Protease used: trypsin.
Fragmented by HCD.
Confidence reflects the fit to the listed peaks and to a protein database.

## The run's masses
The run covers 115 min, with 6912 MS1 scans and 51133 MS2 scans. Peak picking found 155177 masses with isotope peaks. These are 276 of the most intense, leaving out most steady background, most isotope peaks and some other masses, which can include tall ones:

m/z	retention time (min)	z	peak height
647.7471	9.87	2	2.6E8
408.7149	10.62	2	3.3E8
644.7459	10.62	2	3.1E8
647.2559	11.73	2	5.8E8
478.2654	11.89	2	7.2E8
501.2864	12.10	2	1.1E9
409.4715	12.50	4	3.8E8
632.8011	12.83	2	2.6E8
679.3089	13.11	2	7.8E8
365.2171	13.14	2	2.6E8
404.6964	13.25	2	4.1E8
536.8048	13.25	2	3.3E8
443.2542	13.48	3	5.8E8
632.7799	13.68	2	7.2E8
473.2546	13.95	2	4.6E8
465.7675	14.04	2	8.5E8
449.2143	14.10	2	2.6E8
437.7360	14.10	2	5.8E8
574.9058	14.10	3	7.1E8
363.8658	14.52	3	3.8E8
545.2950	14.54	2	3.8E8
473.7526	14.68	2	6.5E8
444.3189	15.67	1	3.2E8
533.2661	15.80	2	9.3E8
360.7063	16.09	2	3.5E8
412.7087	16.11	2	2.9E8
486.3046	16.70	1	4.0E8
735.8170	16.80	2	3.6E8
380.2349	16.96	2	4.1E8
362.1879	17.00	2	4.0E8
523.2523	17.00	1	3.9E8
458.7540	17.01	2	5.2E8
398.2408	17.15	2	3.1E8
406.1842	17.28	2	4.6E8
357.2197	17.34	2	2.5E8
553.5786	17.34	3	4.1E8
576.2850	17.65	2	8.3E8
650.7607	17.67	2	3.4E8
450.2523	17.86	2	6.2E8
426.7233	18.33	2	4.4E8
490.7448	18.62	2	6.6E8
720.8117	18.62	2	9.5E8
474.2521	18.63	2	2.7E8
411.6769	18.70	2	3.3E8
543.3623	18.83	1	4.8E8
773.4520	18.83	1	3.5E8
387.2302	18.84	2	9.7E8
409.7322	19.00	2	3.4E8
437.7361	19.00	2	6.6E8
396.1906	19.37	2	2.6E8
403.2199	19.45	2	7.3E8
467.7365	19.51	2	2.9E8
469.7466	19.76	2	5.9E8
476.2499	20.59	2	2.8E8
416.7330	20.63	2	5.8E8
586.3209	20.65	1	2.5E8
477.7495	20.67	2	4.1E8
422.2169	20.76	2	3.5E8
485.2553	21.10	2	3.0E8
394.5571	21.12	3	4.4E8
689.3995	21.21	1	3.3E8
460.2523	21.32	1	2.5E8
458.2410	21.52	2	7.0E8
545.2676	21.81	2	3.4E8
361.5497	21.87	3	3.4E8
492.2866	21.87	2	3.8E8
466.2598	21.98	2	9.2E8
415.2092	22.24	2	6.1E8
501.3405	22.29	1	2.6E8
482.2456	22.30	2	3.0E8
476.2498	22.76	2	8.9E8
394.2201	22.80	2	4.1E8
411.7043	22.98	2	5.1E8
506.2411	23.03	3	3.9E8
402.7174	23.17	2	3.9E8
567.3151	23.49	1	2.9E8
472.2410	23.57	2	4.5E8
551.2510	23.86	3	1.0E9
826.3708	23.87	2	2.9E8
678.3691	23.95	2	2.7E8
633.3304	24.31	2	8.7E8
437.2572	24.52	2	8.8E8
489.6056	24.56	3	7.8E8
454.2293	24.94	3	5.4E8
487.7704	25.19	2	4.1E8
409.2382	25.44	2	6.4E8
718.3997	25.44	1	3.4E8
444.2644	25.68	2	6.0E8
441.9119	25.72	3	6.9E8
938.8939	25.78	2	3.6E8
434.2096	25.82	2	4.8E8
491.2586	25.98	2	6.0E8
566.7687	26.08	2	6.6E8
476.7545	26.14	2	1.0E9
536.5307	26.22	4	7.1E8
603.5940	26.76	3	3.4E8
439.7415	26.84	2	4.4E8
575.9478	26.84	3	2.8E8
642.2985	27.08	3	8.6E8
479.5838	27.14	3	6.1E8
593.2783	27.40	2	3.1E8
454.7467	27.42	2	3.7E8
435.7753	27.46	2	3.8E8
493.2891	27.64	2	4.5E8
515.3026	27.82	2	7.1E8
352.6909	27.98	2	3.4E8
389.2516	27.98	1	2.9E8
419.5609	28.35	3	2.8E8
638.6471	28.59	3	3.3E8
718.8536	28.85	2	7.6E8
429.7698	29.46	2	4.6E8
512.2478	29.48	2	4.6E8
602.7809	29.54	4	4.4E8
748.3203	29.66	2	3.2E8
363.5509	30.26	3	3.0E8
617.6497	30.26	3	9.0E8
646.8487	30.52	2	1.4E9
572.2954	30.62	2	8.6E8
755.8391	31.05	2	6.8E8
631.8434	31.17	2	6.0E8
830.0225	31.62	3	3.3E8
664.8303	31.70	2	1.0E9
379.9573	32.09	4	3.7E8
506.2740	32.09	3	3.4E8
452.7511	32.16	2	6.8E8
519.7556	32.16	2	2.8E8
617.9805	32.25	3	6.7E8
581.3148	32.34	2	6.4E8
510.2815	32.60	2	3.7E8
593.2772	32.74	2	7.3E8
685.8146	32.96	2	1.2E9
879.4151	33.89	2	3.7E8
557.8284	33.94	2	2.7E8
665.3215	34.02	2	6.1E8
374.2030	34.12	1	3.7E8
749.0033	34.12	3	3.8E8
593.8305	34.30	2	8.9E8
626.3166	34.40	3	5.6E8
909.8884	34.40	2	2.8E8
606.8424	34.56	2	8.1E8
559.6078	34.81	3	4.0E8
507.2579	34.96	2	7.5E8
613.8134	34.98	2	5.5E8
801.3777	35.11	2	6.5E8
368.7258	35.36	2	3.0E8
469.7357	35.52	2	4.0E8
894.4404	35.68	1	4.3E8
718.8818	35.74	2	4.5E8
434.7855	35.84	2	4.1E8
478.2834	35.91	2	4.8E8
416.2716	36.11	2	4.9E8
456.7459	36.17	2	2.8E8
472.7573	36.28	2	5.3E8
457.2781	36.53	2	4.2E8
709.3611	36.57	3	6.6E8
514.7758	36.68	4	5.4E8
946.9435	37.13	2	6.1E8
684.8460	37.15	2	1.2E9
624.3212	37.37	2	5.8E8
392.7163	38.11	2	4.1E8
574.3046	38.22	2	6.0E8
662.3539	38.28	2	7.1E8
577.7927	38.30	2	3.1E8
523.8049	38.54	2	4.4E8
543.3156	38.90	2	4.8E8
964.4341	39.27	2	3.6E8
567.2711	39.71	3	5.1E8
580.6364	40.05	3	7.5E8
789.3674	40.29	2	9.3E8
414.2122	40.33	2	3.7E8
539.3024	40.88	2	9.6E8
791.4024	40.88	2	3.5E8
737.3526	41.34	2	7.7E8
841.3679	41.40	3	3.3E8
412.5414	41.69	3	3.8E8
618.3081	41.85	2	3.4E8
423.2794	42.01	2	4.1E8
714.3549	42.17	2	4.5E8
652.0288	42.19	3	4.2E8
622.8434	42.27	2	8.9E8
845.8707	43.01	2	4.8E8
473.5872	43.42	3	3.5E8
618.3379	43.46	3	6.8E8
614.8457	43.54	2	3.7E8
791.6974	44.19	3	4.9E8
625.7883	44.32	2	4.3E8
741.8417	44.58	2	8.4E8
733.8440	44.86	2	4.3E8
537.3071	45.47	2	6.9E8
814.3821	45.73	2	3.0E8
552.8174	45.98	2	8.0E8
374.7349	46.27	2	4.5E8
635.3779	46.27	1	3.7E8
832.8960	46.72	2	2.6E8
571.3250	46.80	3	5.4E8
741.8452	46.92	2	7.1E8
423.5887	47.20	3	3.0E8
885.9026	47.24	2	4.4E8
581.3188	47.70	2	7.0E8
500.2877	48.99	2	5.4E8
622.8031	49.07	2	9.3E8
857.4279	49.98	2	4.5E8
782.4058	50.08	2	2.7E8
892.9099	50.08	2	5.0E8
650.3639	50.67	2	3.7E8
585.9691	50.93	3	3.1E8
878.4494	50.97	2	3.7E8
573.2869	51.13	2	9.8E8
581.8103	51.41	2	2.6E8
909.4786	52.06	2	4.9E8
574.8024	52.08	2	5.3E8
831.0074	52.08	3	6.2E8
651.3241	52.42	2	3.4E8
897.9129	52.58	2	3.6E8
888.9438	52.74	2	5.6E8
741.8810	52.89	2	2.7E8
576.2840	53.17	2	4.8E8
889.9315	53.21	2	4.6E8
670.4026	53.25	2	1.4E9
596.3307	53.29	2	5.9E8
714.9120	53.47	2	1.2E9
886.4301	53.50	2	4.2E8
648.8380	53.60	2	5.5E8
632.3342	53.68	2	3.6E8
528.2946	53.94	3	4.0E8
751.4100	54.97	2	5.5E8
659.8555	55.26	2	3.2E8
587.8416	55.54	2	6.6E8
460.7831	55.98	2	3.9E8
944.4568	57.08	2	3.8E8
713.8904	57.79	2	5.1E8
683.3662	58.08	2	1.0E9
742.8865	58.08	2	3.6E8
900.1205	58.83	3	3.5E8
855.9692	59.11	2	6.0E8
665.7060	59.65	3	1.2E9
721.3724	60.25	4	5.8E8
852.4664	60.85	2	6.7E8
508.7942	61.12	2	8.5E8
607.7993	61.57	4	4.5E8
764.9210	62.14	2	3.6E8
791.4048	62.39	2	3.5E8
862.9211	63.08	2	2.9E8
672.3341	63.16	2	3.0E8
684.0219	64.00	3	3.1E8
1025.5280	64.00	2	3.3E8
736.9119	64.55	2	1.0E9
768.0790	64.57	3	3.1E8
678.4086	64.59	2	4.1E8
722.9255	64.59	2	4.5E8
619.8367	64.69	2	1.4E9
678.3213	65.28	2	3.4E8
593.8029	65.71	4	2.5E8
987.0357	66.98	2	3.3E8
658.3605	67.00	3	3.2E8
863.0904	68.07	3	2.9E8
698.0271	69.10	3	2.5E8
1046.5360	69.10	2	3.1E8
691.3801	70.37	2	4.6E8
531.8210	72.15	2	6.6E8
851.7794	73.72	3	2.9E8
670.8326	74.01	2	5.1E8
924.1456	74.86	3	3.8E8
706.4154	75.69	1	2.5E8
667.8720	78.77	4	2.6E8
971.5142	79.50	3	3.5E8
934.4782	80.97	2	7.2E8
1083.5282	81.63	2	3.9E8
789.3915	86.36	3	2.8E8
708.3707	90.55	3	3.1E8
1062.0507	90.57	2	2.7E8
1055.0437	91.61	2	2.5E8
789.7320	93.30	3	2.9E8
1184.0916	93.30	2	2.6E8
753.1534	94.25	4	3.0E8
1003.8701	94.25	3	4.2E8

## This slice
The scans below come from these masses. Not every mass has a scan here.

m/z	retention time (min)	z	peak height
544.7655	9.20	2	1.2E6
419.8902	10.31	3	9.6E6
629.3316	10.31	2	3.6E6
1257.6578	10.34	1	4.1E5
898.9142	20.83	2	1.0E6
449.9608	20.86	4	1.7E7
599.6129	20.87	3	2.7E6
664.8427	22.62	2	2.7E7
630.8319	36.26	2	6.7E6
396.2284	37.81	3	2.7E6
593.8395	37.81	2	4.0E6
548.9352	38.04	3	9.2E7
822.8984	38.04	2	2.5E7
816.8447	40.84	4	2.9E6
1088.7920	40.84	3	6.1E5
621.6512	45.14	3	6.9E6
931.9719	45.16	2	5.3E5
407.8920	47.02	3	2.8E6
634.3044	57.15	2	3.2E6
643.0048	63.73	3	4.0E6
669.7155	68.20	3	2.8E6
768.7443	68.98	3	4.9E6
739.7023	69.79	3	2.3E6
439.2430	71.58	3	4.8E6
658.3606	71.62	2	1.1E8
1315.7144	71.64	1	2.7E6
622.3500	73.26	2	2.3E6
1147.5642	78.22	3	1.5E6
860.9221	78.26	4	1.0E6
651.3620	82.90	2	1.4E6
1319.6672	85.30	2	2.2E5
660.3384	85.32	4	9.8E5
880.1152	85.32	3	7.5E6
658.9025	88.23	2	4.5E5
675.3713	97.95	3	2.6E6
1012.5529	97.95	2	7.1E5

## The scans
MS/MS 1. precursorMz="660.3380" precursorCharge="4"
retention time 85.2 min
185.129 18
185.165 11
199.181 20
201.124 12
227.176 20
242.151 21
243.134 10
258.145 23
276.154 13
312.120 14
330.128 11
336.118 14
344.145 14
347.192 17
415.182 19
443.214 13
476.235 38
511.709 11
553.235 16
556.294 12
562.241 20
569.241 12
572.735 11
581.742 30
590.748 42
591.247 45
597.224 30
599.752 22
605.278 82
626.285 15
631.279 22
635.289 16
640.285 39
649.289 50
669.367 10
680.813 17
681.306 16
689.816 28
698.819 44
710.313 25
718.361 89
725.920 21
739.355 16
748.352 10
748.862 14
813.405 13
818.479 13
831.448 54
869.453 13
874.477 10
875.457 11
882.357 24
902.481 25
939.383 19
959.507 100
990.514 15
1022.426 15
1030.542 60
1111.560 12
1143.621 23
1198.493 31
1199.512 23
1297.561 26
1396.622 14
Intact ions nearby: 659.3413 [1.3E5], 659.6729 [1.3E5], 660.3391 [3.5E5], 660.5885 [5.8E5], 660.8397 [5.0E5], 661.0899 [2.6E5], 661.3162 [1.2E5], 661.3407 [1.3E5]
Labelled peaks:
mz,ion
276.154,y2 +EK
347.192,y3 +A
476.235,y4 +E
605.278,y5 +E
718.361,y6 +L
831.448,y7 +L
902.481,y8 +A
959.507,y9 +G
1030.542,y10 +A
1143.621,y11 +L
597.224,b5
710.313,b6 +I
882.357,b8 +GD
939.383,b9 +G
1198.493,b12 +TTG
599.752,b12^2
1297.561,b13 +V
649.289,b13^2
1396.622,b14 +V
698.819,b14^2
748.352,b15^2 +V
258.145,y2-H2O
1022.426,b10-H2O
511.709,b10-H2O^2
562.241,b11-H2O^2
590.748,b12-H2O^2
640.285,b13-H2O^2
689.816,b14-H2O^2
739.355,b15-H2O^2
185.129,internal-LA
199.181,internal-LL-CO
227.176,internal-LL
242.151,internal-LAG
243.134,internal-EI
312.120,internal-EEA-H2O
330.128,internal-EEA
415.182,internal-EIGD
443.214,internal-LEEA
591.247,b12-H2O^2 13C
Proposed peptide: SQDHEIGDGTTGVVVLAGALLEEAEK (very strong)

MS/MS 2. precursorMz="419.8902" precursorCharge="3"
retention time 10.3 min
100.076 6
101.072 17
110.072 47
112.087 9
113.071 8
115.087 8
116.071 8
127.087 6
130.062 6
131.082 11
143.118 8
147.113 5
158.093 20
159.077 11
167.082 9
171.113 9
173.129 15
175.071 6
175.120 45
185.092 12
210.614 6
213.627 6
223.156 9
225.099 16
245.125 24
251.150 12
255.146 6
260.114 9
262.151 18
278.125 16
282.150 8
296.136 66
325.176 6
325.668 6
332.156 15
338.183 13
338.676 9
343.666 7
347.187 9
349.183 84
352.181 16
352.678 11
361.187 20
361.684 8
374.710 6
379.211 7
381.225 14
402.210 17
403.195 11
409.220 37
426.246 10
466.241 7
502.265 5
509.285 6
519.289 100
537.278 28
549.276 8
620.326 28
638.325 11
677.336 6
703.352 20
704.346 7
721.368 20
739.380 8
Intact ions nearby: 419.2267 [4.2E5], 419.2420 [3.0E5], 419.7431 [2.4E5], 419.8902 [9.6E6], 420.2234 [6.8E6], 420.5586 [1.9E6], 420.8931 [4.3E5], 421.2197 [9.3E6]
Labelled peaks:
mz,ion
175.120,y1 +R
262.151,y2 +S
349.183,y3 +S
210.614,y4^2 +A
519.289,y5 +V
159.077,b2 +AS
296.136,b3 +H
409.220,b4 +I
537.278,b5 +Q
638.325,b6 +T
739.380,b7 +T
158.093,y1-NH3
245.125,y2-NH3
332.156,y3-NH3
402.210,y4-H2O
403.195,y4-NH3
502.265,y5-NH3
278.125,b3-H2O
721.368,b7-H2O
361.187,b7-H2O^2
131.082,a2
381.225,a4
509.285,a5
143.118,internal-VA-CO
171.113,internal-VA
175.071,internal-SS
223.156,internal-HI-CO
225.099,internal-SH
251.150,internal-HI
338.183,internal-SHI
379.211,internal-HIQ
466.241,internal-SHIQ
101.072,Q immonium
110.072,H immonium
112.087,R-NH3 immonium
Proposed peptide: ASHIQTTVASSR (very strong)

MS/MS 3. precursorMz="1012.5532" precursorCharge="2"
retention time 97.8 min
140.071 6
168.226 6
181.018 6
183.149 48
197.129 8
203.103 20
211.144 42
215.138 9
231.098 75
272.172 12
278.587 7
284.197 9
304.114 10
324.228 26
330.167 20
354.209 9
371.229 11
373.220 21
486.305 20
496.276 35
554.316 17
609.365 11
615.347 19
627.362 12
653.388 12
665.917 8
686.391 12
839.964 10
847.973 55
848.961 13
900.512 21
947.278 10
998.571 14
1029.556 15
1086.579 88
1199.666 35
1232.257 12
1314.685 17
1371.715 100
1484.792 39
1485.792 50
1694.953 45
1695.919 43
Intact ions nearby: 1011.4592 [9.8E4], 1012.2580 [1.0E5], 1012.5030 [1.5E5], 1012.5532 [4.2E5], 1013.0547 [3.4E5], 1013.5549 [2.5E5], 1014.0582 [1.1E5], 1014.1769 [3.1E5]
Labelled peaks:
mz,ion
272.172,y2 +PR
373.220,y3 +T
486.305,y4 +L
615.347,y5 +E
686.391,y6 +A
900.512,y8 +TL
1029.556,y9 +E
1086.579,y10 +G
1199.666,y11 +I
1314.685,y12 +D
1371.715,y13 +G
1484.792,y14 +L
1694.953,y16 +PL
847.973,y16^2
231.098,b2 +TE
330.167,b3 +V
653.388,b6 +PLL
203.103,a2
183.149,internal-PL-CO
197.129,internal-VP
211.144,internal-PL
215.138,internal-TL
284.197,internal-LLG
324.228,internal-PLL
496.276,internal-PLLGD
609.365,internal-PLLGDI
1485.792,y14 13C
Proposed peptide: TEVPLLGDIGETLAELTPR (very strong)

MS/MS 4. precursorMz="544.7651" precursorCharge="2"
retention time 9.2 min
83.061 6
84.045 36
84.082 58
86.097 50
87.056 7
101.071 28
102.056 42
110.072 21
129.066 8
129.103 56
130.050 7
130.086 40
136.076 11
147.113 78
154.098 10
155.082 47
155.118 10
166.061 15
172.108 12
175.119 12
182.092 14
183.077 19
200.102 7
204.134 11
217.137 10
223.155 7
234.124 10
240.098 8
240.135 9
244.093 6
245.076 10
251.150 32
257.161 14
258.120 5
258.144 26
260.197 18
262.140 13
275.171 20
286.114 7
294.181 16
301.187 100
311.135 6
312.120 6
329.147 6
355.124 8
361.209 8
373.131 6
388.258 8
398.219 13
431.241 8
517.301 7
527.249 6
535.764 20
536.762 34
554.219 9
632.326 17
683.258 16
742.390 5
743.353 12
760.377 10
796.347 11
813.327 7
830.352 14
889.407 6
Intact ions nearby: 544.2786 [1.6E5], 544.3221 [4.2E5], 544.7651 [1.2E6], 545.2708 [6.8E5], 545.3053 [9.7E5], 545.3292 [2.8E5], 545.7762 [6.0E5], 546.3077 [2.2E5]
Labelled peaks:
mz,ion
147.113,y1 +K
275.171,y2 +Q
388.258,y3 +I
517.301,y4 +E
632.326,y5 +D
760.377,y6 +Q
200.102,b2 +QA
329.147,b3 +E
129.103,y1-H2O
130.086,y1-NH3
257.161,y2-H2O
258.144,y2-NH3
743.353,y6-NH3
182.092,b2-H2O
183.077,b2-NH3
311.135,b3-H2O
312.120,b3-NH3
554.219,b5-H2O
683.258,b6-H2O
796.347,b7-H2O
101.071,a1
172.108,a2
535.764,precursor-H2O^2
84.045,E-H2O immonium
84.082,K-NH3 immonium
86.097,L/I immonium
102.056,E immonium
Proposed peptide: QAEQDEIQK (very strong)

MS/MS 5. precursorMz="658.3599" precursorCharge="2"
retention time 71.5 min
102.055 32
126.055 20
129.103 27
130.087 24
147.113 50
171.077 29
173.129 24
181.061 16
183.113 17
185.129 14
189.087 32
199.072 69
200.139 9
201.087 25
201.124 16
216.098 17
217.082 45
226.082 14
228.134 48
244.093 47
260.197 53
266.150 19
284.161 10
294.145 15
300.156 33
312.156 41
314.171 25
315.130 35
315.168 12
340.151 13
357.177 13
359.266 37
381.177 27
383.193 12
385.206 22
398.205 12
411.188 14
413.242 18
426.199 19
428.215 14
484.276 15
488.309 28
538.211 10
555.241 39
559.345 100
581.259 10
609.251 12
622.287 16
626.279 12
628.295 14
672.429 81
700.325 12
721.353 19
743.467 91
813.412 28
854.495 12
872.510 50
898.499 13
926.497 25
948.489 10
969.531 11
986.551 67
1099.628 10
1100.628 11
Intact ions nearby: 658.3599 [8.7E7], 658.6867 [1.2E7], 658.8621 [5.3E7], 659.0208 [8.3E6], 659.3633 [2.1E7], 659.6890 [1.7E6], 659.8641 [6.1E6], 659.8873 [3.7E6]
Labelled peaks:
mz,ion
147.113,y1 +K
260.197,y2 +L
359.266,y3 +V
488.309,y4 +E
559.345,y5 +A
672.429,y6 +I
743.467,y7 +A
872.510,y8 +E
986.551,y9 +N
1099.628,y10 +L
217.082,b2 +ES
129.103,y1-H2O
130.087,y1-NH3
854.495,y8-H2O
969.531,y9-NH3
199.072,b2-H2O
312.156,b3-H2O
426.199,b4-H2O
555.241,b5-H2O
626.279,b6-H2O
102.055,a1
189.087,a2
173.129,internal-SL-CO
183.113,internal-SL-H2O
185.129,internal-AI
200.139,internal-LN-CO
201.087,internal-EA
201.124,internal-SL
216.098,internal-NE-CO
226.082,internal-NE-H2O
228.134,internal-LN
244.093,internal-NE
300.156,internal-AEV
314.171,internal-EAI
315.130,internal-NEA
315.168,internal-SLN
357.177,internal-LNE
385.206,internal-EAIA
413.242,internal-IAEV
428.215,internal-LNEA
1100.628,y10 13C
Proposed peptide: ESLNEAIAEVLK (very strong)

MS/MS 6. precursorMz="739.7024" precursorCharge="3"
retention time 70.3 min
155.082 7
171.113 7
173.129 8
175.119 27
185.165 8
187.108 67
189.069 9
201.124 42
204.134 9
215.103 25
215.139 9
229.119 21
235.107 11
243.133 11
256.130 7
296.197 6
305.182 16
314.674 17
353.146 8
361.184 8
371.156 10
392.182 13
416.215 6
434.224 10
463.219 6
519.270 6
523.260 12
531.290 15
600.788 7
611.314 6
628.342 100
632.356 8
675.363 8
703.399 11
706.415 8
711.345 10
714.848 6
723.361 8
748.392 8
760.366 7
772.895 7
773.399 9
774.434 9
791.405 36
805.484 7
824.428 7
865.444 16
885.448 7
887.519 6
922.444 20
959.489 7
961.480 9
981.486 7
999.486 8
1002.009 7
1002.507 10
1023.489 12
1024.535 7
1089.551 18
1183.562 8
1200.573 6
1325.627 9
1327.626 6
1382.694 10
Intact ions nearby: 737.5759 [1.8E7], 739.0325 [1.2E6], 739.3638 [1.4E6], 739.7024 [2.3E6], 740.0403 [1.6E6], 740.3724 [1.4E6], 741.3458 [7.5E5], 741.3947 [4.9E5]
Labelled peaks:
mz,ion
175.119,y1 +R
711.345,y6
824.428,y7 +L
961.480,y8 +H
1089.551,y10 +GA
723.361,y13^2 +ENI
772.895,y14^2 +V
189.069,b2 +MG
714.848,y13-NH3^2
885.448,y16-NH3^2
773.399,y14^2 13C
Proposed peptide: MGLELEVENIGAHLNAYTSR (strong)
Apparently also in the isolation window: DVSSVFSIENDHLVQIETGK (3+), giving y2 204.134, b2 215.103, y3 305.182, y4 434.224, y7 774.434, y8 887.519, y12 1382.694

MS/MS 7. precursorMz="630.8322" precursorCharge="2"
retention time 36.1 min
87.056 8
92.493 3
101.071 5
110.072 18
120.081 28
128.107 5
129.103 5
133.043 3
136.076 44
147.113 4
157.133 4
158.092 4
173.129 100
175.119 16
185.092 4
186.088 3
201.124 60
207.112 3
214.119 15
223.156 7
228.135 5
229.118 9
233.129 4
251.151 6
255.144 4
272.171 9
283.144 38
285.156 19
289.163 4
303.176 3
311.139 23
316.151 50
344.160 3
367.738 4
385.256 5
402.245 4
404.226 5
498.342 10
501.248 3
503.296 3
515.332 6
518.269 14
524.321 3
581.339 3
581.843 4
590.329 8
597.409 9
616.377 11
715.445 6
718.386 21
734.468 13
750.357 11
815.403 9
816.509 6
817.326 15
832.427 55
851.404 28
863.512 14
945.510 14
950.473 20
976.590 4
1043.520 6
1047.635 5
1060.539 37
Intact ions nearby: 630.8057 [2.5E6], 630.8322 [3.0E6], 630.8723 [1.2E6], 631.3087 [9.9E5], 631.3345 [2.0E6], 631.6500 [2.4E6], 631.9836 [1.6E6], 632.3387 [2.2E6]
Labelled peaks:
mz,ion
175.119,y1 +R
303.176,y3 +GA
404.226,y4 +T
518.269,y5 +N
718.386,y7 +SL
832.427,y8 +N
945.510,y9 +I
1060.539,y10 +D
201.124,b2 +SI
316.151,b3 +D
158.092,y1-NH3
501.248,y5-NH3
815.403,y8-NH3
1043.520,y10-NH3
173.129,a2
228.135,internal-IN
229.118,internal-ID
87.056,N immonium
Proposed peptide: SIDINSLNTGAR (very strong)

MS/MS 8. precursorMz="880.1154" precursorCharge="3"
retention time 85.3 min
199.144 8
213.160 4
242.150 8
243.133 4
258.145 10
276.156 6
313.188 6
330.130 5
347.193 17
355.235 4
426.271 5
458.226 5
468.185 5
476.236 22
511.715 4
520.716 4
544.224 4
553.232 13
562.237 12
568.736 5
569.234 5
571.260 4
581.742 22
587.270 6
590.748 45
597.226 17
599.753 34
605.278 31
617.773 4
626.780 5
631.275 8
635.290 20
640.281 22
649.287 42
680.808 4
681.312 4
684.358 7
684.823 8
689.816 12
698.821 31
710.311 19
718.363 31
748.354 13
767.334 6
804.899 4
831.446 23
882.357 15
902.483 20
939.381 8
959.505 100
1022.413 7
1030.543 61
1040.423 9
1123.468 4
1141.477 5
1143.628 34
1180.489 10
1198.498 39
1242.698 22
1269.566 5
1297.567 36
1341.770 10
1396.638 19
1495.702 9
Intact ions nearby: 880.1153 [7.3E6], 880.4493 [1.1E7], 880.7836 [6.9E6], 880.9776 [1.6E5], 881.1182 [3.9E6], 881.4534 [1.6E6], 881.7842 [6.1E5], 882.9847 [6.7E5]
Same neutral mass as scan 1, at another charge and at about the same time. Recurring here: that scan's y4, y5, y6, y7, y8, y9, y10 and y11.
Labelled peaks:
mz,ion
276.156,y2 +EK
347.193,y3 +A
476.236,y4 +E
605.278,y5 +E
718.363,y6 +L
831.446,y7 +L
902.483,y8 +A
959.505,y9 +G
1030.543,y10 +A
1143.628,y11 +L
1242.698,y12 +V
1341.770,y13 +V
468.185,b4
597.226,b5 +E
710.311,b6 +I
767.334,b7 +G
882.357,b8 +D
939.381,b9 +G
1040.423,b10 +T
520.716,b10^2
1141.477,b11 +T
1198.498,b12 +G
599.753,b12^2
1297.567,b13 +V
649.287,b13^2
1396.638,b14 +V
698.821,b14^2
1495.702,b15 +V
748.354,b15^2
804.899,b16^2 +L
258.145,y2-H2O
458.226,y4-H2O
587.270,y5-H2O
1022.413,b10-H2O
511.715,b10-H2O^2
1123.468,b11-H2O
562.237,b11-H2O^2
1180.489,b12-H2O
590.748,b12-H2O^2
640.281,b13-H2O^2
689.816,b14-H2O^2
569.234,a5
1269.566,a13
199.144,internal-VV
213.160,internal-VL
242.150,internal-LAG
243.133,internal-EI
313.188,internal-LAGA
330.130,internal-EEA
355.235,internal-GVVV
Proposed peptide: SQDHEIGDGTTGVVVLAGALLEEAEK (very strong)

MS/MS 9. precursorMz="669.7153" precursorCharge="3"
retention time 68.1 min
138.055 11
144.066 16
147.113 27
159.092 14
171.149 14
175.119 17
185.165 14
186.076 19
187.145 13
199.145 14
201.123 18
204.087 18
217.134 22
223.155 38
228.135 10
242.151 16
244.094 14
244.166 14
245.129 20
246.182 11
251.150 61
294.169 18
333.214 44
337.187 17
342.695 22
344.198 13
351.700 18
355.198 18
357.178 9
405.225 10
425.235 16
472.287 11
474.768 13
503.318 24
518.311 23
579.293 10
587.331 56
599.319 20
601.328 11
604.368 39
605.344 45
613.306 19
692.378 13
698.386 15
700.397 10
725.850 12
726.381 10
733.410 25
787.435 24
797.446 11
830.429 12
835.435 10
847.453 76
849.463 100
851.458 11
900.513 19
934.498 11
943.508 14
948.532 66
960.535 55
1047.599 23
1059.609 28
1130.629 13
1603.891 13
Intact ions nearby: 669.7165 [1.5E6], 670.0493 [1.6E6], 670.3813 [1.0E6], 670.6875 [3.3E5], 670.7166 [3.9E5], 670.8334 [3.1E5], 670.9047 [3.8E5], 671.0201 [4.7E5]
Labelled peaks:
mz,ion
147.113,y1 +K
246.182,y2 +V
333.214,y3 +S
503.318,y5 +GI
604.368,y6 +T
733.410,y7 +E
847.453,y8 +N
960.535,y9 +L
1059.609,y10 +V
251.150,b2 +HL
405.225,b4 +PG
518.311,b5 +I
605.344,b6 +S
351.700,b7^2 +P
849.463,b8 +F
425.235,b8^2
948.532,b9 +V
474.768,b9^2
1047.599,b10 +V
830.429,y8-NH3
943.508,y9-NH3
587.331,b6-H2O
294.169,b6-H2O^2
342.695,b7-H2O^2
223.155,a2
171.149,internal-VV-CO
199.145,internal-VV
201.123,internal-IS
217.134,internal-PF-CO
228.135,internal-LN
244.094,internal-NE
245.129,internal-PF
344.198,internal-PFV
355.198,internal-PGIS
357.178,internal-LNE
599.319,internal-PGISPF
Proposed peptide: HLPGISPFVVLNETGISVK (very strong)

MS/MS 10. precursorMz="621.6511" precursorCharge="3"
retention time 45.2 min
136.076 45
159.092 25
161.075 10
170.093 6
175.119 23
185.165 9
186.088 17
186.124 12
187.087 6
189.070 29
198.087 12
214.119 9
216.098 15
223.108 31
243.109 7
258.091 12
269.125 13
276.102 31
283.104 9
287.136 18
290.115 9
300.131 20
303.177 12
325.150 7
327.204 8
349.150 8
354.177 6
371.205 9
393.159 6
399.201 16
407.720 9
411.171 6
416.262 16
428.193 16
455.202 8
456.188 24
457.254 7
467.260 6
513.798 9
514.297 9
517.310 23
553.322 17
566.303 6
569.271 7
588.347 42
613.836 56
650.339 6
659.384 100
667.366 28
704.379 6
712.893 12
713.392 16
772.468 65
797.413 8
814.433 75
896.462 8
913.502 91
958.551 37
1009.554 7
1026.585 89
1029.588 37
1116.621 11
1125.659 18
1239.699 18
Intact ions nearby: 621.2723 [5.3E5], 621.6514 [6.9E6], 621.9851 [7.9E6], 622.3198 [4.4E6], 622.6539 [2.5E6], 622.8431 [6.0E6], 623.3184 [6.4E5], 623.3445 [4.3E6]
Labelled peaks:
mz,ion
175.119,y1 +R
303.177,y2 +Q
416.262,y3 +L
553.322,y4 +H
667.366,y5 +N
814.433,y6 +F
407.720,y6^2
913.502,y7 +V
457.254,y7^2
1026.585,y8 +I
513.798,y8^2
1125.659,y9 +V
1239.699,y10 +N
712.893,y12^2 +GQ
189.070,b2 +MG
276.102,b3 +S
650.339,y5-NH3
797.413,y6-NH3
1009.554,y8-NH3
704.379,y12-NH3^2
258.091,b3-H2O
161.075,a2
186.088,internal-GQ
186.124,internal-NV-CO
214.119,internal-NV
243.109,internal-QN
300.131,internal-GQN
327.204,internal-NVI
349.150,internal-YGQ
399.201,internal-GQNV
136.076,Y immonium
514.297,y8^2 13C
713.392,y12^2 13C
Proposed peptide: MGSYGQNVIVFNHLQR (very strong)

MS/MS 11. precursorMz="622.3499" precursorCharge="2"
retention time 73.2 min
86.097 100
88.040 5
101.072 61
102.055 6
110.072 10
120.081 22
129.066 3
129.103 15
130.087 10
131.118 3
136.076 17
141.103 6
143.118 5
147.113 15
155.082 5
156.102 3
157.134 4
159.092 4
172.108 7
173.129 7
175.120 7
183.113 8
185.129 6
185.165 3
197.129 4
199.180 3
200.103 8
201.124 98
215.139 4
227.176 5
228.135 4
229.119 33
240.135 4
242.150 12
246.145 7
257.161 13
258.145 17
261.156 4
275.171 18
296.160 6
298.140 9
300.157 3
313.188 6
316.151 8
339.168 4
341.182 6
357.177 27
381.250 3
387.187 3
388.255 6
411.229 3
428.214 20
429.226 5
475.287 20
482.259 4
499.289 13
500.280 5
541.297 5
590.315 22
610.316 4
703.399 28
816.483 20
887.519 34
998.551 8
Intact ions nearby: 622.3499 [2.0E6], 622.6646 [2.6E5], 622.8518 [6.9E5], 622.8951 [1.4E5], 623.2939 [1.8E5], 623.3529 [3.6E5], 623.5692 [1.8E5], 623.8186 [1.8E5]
Labelled peaks:
mz,ion
147.113,y1 +K
275.171,y2 +Q
388.255,y3 +I
475.287,y4 +S
590.315,y5 +D
703.399,y6 +L
816.483,y7 +L
887.519,y8 +A
229.119,b2 +DL
357.177,b3 +Q
428.214,b4 +A
541.297,b5 +L
129.103,y1-H2O
130.087,y1-NH3
257.161,y2-H2O
258.145,y2-NH3
998.551,y9-NH3
499.289,y9-H2O^2
339.168,b3-H2O
88.040,a1
201.124,a2
157.134,internal-AL-CO
172.108,internal-QA-CO
185.129,internal-AL
199.180,internal-LL-CO
200.103,internal-QA
227.176,internal-LL
242.150,internal-LQ
298.140,internal-LDS-H2O
313.188,internal-LQA
316.151,internal-LDS
86.097,L/I immonium
101.072,Q immonium
Proposed peptide: DLQALLDSIQK (very strong)

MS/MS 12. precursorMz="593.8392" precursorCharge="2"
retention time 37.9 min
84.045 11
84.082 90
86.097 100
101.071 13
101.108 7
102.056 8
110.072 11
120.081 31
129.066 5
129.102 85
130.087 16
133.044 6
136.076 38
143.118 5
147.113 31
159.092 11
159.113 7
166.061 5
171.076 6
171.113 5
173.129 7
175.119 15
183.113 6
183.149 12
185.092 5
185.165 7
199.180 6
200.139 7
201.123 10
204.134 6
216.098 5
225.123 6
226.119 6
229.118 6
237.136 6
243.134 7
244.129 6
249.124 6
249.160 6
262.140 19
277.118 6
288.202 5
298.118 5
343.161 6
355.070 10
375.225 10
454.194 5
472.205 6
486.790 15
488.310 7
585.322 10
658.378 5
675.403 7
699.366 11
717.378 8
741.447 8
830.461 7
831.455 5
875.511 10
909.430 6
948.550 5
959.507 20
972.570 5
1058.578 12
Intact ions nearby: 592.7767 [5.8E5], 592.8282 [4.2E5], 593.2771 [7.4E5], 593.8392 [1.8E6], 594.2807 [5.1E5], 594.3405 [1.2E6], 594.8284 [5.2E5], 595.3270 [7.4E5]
Labelled peaks:
mz,ion
147.113,y1 +K
262.140,y2 +D
375.225,y3 +L
488.310,y4 +I
717.378,y6 +ND
830.461,y7 +L
959.507,y8 +E
1058.578,y9 +V
699.366,b6
129.102,y1-H2O
130.087,y1-NH3
244.129,y2-H2O
101.108,a1
585.322,precursor-NH3^2
343.161,internal-LND
472.205,internal-ELND
84.045,E-H2O immonium
84.082,K-NH3 immonium
86.097,L/I immonium
102.056,E immonium
Proposed peptide: KVELNDILDK (very strong)

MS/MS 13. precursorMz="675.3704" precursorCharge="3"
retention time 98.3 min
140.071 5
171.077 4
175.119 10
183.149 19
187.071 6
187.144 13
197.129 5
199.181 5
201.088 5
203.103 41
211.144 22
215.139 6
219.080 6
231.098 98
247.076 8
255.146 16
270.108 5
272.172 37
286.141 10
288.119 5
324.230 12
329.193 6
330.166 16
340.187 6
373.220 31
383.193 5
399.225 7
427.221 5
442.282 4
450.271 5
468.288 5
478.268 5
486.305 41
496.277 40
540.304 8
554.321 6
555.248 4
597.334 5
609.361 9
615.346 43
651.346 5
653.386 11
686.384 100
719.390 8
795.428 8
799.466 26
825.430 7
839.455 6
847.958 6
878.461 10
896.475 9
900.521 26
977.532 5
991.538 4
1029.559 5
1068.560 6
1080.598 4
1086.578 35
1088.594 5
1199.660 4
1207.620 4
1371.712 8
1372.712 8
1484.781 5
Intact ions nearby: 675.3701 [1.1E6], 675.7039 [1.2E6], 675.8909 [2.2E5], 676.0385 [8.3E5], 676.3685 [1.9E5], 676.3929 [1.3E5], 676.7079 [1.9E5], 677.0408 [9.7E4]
Same neutral mass as scan 3, in a different charge state. The peaks in common include that scan's y5, y6, y8, y9, y10, y11, y13 and y14.
Labelled peaks:
mz,ion
175.119,y1 +R
272.172,y2 +P
373.220,y3 +T
486.305,y4 +L
615.346,y5 +E
686.384,y6 +A
799.466,y7 +L
900.521,y8 +T
1029.559,y9 +E
1086.578,y10 +G
1199.660,y11 +I
1371.712,y13 +GD
1484.781,y14 +L
231.098,b2 +TE
330.166,b3 +V
427.221,b4 +P
540.304,b5 +L
653.386,b6 +L
825.430,b8 +GD
255.146,y2-NH3
468.288,y4-H2O
597.334,y5-H2O
1068.560,y10-H2O
839.455,y16-NH3^2
977.532,b10-H2O
1207.620,b12-H2O
203.103,a2
399.225,a4
183.149,internal-PL-CO
187.071,internal-GE
187.144,internal-TL-CO
197.129,internal-VP
201.088,internal-AE
211.144,internal-PL
215.139,internal-TL
270.108,internal-GET-H2O
286.141,internal-LGD
288.119,internal-GET
324.230,internal-PLL
496.277,internal-PLLGD
609.361,internal-PLLGDI
1372.712,y13 13C
Proposed peptide: TEVPLLGDIGETLAELTPR (very strong)

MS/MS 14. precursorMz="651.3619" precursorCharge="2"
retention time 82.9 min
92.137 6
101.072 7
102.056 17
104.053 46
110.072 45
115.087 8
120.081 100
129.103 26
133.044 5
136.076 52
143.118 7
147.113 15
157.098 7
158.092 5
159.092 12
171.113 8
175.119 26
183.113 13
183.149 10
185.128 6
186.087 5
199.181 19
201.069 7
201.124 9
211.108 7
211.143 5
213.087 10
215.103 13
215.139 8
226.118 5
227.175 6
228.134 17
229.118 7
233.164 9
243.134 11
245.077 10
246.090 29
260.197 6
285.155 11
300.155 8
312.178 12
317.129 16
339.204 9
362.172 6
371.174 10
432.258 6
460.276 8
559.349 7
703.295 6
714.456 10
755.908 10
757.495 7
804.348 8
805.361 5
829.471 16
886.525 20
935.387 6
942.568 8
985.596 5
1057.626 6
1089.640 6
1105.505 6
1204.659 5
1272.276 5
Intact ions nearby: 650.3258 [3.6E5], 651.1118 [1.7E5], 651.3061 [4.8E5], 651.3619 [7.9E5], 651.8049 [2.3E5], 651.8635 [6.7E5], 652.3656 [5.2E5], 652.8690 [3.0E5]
Labelled peaks:
mz,ion
147.113,y1 +K
260.197,y2 +L
460.276,y4 +AE
559.349,y5 +V
757.495,y7 +VV
886.525,y8 +E
985.596,y9 +V
246.090,b2 +MN
317.129,b3 +A
129.103,y1-H2O
102.056,E immonium
104.053,M immonium
Proposed peptide: MNAVEVVVAELK (very strong)

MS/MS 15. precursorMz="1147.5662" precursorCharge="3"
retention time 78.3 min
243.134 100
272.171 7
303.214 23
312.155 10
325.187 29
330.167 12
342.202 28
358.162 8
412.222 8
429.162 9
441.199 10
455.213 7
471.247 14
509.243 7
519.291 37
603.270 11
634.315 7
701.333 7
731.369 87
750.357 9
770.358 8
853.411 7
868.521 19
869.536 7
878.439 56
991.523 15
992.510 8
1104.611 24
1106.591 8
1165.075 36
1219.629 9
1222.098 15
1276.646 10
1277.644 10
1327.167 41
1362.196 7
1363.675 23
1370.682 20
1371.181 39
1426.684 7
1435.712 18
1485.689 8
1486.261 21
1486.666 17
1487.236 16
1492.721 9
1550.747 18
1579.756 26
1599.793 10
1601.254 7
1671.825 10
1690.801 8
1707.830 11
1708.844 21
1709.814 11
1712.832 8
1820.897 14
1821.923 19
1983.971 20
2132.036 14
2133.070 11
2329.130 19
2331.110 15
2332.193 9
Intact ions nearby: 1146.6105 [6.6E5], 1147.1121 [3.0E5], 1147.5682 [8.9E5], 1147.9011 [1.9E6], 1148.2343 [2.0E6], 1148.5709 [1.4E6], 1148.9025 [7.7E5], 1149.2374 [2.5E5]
Labelled peaks:
mz,ion
303.214,y2 +RK
519.291,y4 +TD
634.315,y5 +D
731.369,y6 +P
878.439,y7 +F
991.523,y8 +I
1104.611,y9 +L
1219.629,y10 +D
1276.646,y11 +G
1363.675,y12 +S
1492.721,y13 +E
1579.756,y14 +S
1707.830,y15 +Q
1820.897,y16 +L
1983.971,y17 +Y
2329.130,y20 +PTF
1165.075,y20^2
1222.098,y21^2 +N
1327.167,y23^2 +PL
1370.682,y24^2 +S
1599.793,y28^2
243.134,b2 +IE
342.202,b3 +V
471.247,b4 +E
701.333,b6 +TE
1690.801,y15-NH3
1426.684,y25-NH3^2
770.358,b7-H2O
312.155,internal-VET-H2O
325.187,internal-PLN
330.167,internal-VET
358.162,internal-EVE
412.222,internal-SPLN
429.162,internal-PDTD
509.243,internal-PTFY
1277.644,y11 13C
1371.181,y24^2 13C
1708.844,y15 13C
Proposed peptide: IEVETESPLNPTFYLQSESGDLIFPDTDRK (very strong)

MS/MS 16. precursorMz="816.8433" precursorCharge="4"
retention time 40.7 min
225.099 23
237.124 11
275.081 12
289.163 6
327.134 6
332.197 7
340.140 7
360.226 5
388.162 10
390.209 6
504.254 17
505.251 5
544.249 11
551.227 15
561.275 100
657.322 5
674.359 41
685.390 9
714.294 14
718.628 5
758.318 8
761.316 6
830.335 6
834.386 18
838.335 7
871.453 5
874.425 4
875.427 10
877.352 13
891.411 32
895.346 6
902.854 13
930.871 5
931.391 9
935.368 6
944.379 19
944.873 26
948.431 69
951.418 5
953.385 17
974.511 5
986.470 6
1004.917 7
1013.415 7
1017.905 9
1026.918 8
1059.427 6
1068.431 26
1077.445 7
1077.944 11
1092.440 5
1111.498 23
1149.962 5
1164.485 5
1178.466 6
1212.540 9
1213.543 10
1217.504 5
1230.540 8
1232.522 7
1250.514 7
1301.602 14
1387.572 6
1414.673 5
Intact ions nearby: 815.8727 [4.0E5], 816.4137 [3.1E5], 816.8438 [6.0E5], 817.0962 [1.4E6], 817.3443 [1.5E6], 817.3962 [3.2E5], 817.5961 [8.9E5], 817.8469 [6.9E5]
Labelled peaks:
mz,ion
289.163,y2 +NR
390.209,y3 +T
504.254,y4 +N
561.275,y5 +G
674.359,y6 +L
834.386,y7 +C[Carbamidomethyl]
891.411,y8 +G
948.431,y9 +G
1111.498,y10 +Y
1212.540,y11 +T
225.099,b2 +HS
388.162,b3 +Y
551.227,b4 +Y
714.294,b5 +Y
877.352,b6 +Y
1092.440,b8 +NT
1250.514,b10 +AS
1387.572,b11 +H
758.318,b12^2 +Q
838.335,b13^2 +C[Carbamidomethyl]
902.854,b14^2 +E
953.385,b15^2 +T
1026.918,b16^2 +F
1077.445,b17^2 +T
718.628,b17^3
544.249,y5-NH3
944.379,b15-H2O^2
944.873,b15-NH3^2
1017.905,b16-H2O^2
1068.431,b17-H2O^2
1149.962,b18-H2O^2
1178.466,b19-H2O^2
275.081,internal-GGC[Carbamidomethyl]
327.134,internal-YY
1077.944,b17^2 13C
1213.543,y11 13C
Proposed peptide: HSYYYYNTASHQC[Carbamidomethyl]ETFTYGGC[Carbamidomethyl]LGNTNR (very strong)

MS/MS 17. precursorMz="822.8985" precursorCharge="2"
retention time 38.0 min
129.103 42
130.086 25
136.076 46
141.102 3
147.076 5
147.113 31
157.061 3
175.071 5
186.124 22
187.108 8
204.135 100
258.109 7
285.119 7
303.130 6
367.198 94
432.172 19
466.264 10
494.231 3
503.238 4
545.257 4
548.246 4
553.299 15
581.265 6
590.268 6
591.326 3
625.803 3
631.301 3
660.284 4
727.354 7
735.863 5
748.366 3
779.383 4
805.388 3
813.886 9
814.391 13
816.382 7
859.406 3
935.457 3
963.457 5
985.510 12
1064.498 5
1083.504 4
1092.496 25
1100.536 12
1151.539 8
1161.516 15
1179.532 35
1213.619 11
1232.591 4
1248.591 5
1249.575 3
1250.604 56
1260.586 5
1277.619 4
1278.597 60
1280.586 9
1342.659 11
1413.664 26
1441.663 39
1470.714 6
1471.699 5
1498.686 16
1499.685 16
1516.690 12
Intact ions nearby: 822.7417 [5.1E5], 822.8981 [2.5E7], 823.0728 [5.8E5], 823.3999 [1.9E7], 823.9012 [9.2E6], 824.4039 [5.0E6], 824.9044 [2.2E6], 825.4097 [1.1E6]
Labelled peaks:
mz,ion
147.113,y1 +K
204.135,y2 +G
367.198,y3 +Y
466.264,y4 +V
553.299,y5 +S
985.510,y8 +RFE
1100.536,y9 +D
1213.619,y10 +I
1342.659,y11 +E
1470.714,y12 +Q
735.863,y12^2
779.383,y13^2 +S
175.071,b2 +SS
303.130,b3 +Q
432.172,b4 +E
545.257,b5 +I
660.284,b6 +D
816.382,b7 +R
963.457,b8 +F
1092.496,b9 +E
1179.532,b10 +S
590.268,b10^2
1278.597,b11 +V
1441.663,b12 +Y
1498.686,b13 +G
129.103,y1-H2O
130.086,y1-NH3
186.124,y2-H2O
187.108,y2-NH3
1083.504,y9-NH3
727.354,y12-NH3^2
157.061,b2-H2O
285.119,b3-H2O
1161.516,b10-H2O
581.265,b10-H2O^2
1260.586,b11-H2O
147.076,a2
935.457,a8
1064.498,a9
1151.539,a10
1250.604,a11
1413.664,a12
813.886,precursor-H2O^2
814.391,precursor-NH3^2
258.109,internal-QE
548.246,internal-DRFE
136.076,Y immonium
1499.685,b13 13C
Proposed peptide: SSQEIDRFESVYGK (very strong)

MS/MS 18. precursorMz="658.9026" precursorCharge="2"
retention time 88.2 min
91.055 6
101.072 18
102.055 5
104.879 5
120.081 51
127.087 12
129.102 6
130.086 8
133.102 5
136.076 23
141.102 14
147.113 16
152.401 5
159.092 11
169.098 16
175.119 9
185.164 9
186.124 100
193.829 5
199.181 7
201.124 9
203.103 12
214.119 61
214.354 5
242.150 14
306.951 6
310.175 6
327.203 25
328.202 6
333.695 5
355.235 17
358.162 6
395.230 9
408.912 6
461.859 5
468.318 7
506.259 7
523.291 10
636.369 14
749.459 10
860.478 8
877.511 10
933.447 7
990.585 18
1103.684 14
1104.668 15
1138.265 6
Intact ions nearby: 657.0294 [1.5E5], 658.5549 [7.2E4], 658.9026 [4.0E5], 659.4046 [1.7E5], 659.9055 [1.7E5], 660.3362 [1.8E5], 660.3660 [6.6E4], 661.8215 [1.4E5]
Labelled peaks:
mz,ion
147.113,y1 +K
395.230,y3 +TF
523.291,y4 +Q
636.369,y5 +L
749.459,y6 +L
877.511,y7 +Q
990.585,y8 +L
1103.684,y9 +L
214.119,b2 +NV
327.203,b3 +L
129.102,y1-H2O
130.086,y1-NH3
506.259,y4-NH3
860.478,y7-NH3
310.175,b3-NH3
186.124,a2
242.150,internal-LQ
355.235,internal-LLQ
468.318,internal-LLQL
101.072,Q immonium
120.081,F immonium
Proposed peptide: NVLLQLLQTFK (very strong)

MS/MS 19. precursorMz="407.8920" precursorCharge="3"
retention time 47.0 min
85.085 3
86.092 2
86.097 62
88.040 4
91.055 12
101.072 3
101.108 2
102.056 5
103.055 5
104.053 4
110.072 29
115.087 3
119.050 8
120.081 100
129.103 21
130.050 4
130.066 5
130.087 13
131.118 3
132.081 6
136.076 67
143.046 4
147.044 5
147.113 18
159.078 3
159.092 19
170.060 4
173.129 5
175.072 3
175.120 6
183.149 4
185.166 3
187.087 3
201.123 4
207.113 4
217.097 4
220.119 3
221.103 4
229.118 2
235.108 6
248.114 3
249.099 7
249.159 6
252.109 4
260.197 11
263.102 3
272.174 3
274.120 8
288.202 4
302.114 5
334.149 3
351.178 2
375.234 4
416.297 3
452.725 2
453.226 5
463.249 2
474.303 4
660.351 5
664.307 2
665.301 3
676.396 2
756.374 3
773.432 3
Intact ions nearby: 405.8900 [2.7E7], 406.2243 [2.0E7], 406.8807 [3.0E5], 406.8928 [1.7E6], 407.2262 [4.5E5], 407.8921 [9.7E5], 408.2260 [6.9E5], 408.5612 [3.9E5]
Labelled peaks:
mz,ion
175.120,y1 +R
288.202,y2 +I
375.234,y3 +S
474.303,y4 +V
183.149,a2
86.097,L/I immonium
88.040,D immonium
110.072,H immonium
Proposed peptide: PLDGIDHVSIR (very weak)

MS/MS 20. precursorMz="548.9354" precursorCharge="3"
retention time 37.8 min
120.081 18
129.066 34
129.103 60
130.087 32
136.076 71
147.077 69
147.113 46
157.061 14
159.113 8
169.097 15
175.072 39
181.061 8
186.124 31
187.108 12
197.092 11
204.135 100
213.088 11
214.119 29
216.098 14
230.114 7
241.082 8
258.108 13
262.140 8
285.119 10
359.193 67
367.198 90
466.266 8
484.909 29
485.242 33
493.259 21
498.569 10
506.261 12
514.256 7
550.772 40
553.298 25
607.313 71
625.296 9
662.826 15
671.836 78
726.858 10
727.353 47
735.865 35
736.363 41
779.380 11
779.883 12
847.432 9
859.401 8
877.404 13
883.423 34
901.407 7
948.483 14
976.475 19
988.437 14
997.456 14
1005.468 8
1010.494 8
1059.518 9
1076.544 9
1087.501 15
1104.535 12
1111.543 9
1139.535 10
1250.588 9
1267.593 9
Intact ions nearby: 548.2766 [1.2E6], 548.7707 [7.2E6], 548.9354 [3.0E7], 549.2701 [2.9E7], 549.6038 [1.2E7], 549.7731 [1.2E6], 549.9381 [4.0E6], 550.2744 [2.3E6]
Same neutral mass as scan 17, at another charge and at about the same time. Recurring here: that scan's b2, y1, y2, y3, y4, y5, y12^2 and y13^2.
Labelled peaks:
mz,ion
147.113,y1 +K
204.135,y2 +G
367.198,y3 +Y
466.266,y4 +V
553.298,y5 +S
493.259,y8^2 +RFE
550.772,y9^2 +D
607.313,y10^2 +I
671.836,y11^2 +E
735.865,y12^2 +Q
779.380,y13^2 +S
175.072,b2 +SS
129.103,y1-H2O
130.087,y1-NH3
186.124,y2-H2O
187.108,y2-NH3
662.826,y11-H2O^2
726.858,y12-H2O^2
727.353,y12-NH3^2
157.061,b2-H2O
285.119,b3-H2O
147.077,a2
216.098,internal-SQ
230.114,internal-QE-CO
258.108,internal-QE
120.081,F immonium
136.076,Y immonium
736.363,y12^2 13C
779.883,y13^2 13C
Proposed peptide: SSQEIDRFESVYGK (very strong)

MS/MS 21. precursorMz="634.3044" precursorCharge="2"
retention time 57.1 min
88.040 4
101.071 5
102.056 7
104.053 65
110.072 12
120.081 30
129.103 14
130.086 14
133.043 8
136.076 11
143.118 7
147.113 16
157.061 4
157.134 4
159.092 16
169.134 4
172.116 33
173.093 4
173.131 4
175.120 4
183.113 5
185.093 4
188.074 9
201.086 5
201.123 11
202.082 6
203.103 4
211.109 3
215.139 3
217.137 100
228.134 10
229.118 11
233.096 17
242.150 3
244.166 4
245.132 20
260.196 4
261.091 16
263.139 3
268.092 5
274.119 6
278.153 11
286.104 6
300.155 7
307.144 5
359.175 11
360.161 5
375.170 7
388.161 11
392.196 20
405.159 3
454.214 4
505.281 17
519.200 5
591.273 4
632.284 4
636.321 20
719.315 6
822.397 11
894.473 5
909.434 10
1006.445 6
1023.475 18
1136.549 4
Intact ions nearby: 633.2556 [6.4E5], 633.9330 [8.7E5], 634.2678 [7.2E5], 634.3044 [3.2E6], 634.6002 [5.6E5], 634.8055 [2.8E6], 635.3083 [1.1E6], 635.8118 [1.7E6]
Labelled peaks:
mz,ion
147.113,y1 +K
278.153,y2 +M
392.196,y3 +N
505.281,y4 +L
636.321,y5 +M
822.397,y6 +W
909.434,y7 +S
1023.475,y8 +N
1136.549,y9 +L
245.132,b2 +ML
359.175,b3 +N
632.284,b5 +SW
129.103,y1-H2O
130.086,y1-NH3
375.170,y3-NH3
1006.445,y8-NH3
217.137,a2
202.082,internal-NS
228.134,internal-LN
274.119,internal-SW
388.161,internal-NSW
405.159,internal-SWM
519.200,internal-NSWM
104.053,M immonium
159.092,W immonium
Proposed peptide: MLNSWMLNMK (very strong)

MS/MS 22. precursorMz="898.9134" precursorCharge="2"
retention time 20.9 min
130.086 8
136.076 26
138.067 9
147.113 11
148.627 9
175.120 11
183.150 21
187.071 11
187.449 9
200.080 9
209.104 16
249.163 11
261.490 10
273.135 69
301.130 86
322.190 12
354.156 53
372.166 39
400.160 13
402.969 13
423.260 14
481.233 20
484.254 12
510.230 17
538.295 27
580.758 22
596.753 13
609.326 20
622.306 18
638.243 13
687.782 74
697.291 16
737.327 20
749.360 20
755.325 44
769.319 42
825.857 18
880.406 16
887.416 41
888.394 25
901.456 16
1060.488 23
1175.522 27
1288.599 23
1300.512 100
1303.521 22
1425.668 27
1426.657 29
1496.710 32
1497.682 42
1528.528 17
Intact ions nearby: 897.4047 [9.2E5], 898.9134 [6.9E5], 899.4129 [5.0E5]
Labelled peaks:
mz,ion
147.113,y1 +K
423.260,y3 +YI
538.295,y4 +D
609.326,y5 +A
1060.488,y9
1175.522,y10 +D
1288.599,y11 +I
1425.668,y12 +H
1496.710,y13 +A
301.130,b2 +HY
372.166,b3 +A
622.306,b5 +HI
737.327,b6 +D
687.782,b12^2
769.319,b13^2 +Y
825.857,b14^2 +I
130.086,y1-NH3
354.156,b3-H2O
273.135,a2
187.071,internal-AD
209.104,internal-AH
322.190,internal-AHI
136.076,Y immonium
Proposed peptide: HYAHIDC[Carbamidomethyl]PGHADYIK (very strong)

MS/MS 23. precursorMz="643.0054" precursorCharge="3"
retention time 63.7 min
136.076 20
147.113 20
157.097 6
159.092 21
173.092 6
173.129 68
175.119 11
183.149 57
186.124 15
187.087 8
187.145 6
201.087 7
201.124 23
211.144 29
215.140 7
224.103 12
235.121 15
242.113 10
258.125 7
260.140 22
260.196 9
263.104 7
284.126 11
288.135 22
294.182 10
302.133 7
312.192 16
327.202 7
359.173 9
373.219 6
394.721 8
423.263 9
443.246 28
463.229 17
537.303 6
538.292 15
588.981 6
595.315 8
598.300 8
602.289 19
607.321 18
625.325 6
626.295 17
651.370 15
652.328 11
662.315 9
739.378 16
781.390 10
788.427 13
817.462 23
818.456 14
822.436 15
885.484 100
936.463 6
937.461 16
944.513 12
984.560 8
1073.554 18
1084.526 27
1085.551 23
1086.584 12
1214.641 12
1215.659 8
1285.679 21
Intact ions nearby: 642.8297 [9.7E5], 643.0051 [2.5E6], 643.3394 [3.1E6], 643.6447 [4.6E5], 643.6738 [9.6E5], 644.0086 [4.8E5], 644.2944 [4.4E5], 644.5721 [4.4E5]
Labelled peaks:
mz,ion
147.113,y1 +K
260.196,y2 +I
423.263,y3 +Y
538.292,y4 +D
651.370,y5 +I
788.427,y6 +H
394.721,y6^2
885.484,y7 +P
443.246,y7^2
984.560,y8 +V
1214.641,y10 +ET
1285.679,y11 +A
242.113,b3 +GSP
224.103,b3-H2O
284.126,internal-AET-H2O
294.182,internal-PLT-H2O
302.133,internal-AET
312.192,internal-PLT
359.173,internal-TWA
463.229,internal-PHID
626.295,internal-PHIDY
739.378,internal-PHIDYI
136.076,Y immonium
159.092,W immonium
Proposed peptide: GSPLTWAETVPHIDYIK (very strong)

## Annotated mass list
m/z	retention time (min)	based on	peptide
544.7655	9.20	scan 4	QAEQDEIQK
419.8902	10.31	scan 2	ASHIQTTVASSR
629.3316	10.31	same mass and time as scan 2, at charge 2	ASHIQTTVASSR
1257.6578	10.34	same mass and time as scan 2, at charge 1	ASHIQTTVASSR
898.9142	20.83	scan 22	HYAHIDC[Carbamidomethyl]PGHADYIK
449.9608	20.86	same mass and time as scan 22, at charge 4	HYAHIDC[Carbamidomethyl]PGHADYIK
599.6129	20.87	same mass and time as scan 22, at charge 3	HYAHIDC[Carbamidomethyl]PGHADYIK
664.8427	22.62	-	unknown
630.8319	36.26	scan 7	SIDINSLNTGAR
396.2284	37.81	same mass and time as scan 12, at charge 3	KVELNDILDK
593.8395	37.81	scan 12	KVELNDILDK
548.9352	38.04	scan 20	SSQEIDRFESVYGK
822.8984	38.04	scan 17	SSQEIDRFESVYGK
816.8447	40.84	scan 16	HSYYYYNTASHQC[Carbamidomethyl]ETFTYGGC[Carbamidomethyl]LGNTNR
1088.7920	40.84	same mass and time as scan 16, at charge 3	HSYYYYNTASHQC[Carbamidomethyl]ETFTYGGC[Carbamidomethyl]LGNTNR
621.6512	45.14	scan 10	MGSYGQNVIVFNHLQR
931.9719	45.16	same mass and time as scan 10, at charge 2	MGSYGQNVIVFNHLQR
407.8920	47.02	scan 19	PLDGIDHVSIR (only a guess)
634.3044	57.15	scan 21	MLNSWMLNMK
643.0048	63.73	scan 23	GSPLTWAETVPHIDYIK
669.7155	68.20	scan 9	HLPGISPFVVLNETGISVK
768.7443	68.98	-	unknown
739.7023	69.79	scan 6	MGLELEVENIGAHLNAYTSR
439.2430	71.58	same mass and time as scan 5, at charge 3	ESLNEAIAEVLK
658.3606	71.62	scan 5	ESLNEAIAEVLK
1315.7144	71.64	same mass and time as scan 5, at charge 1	ESLNEAIAEVLK
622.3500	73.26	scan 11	DLQALLDSIQK
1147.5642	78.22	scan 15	IEVETESPLNPTFYLQSESGDLIFPDTDRK
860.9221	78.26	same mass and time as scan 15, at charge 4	IEVETESPLNPTFYLQSESGDLIFPDTDRK
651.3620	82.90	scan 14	MNAVEVVVAELK
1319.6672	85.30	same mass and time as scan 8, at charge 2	SQDHEIGDGTTGVVVLAGALLEEAEK
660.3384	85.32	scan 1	SQDHEIGDGTTGVVVLAGALLEEAEK
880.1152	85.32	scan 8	SQDHEIGDGTTGVVVLAGALLEEAEK
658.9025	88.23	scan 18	NVLLQLLQTFK
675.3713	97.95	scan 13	TEVPLLGDIGETLAELTPR
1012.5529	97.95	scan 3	TEVPLLGDIGETLAELTPR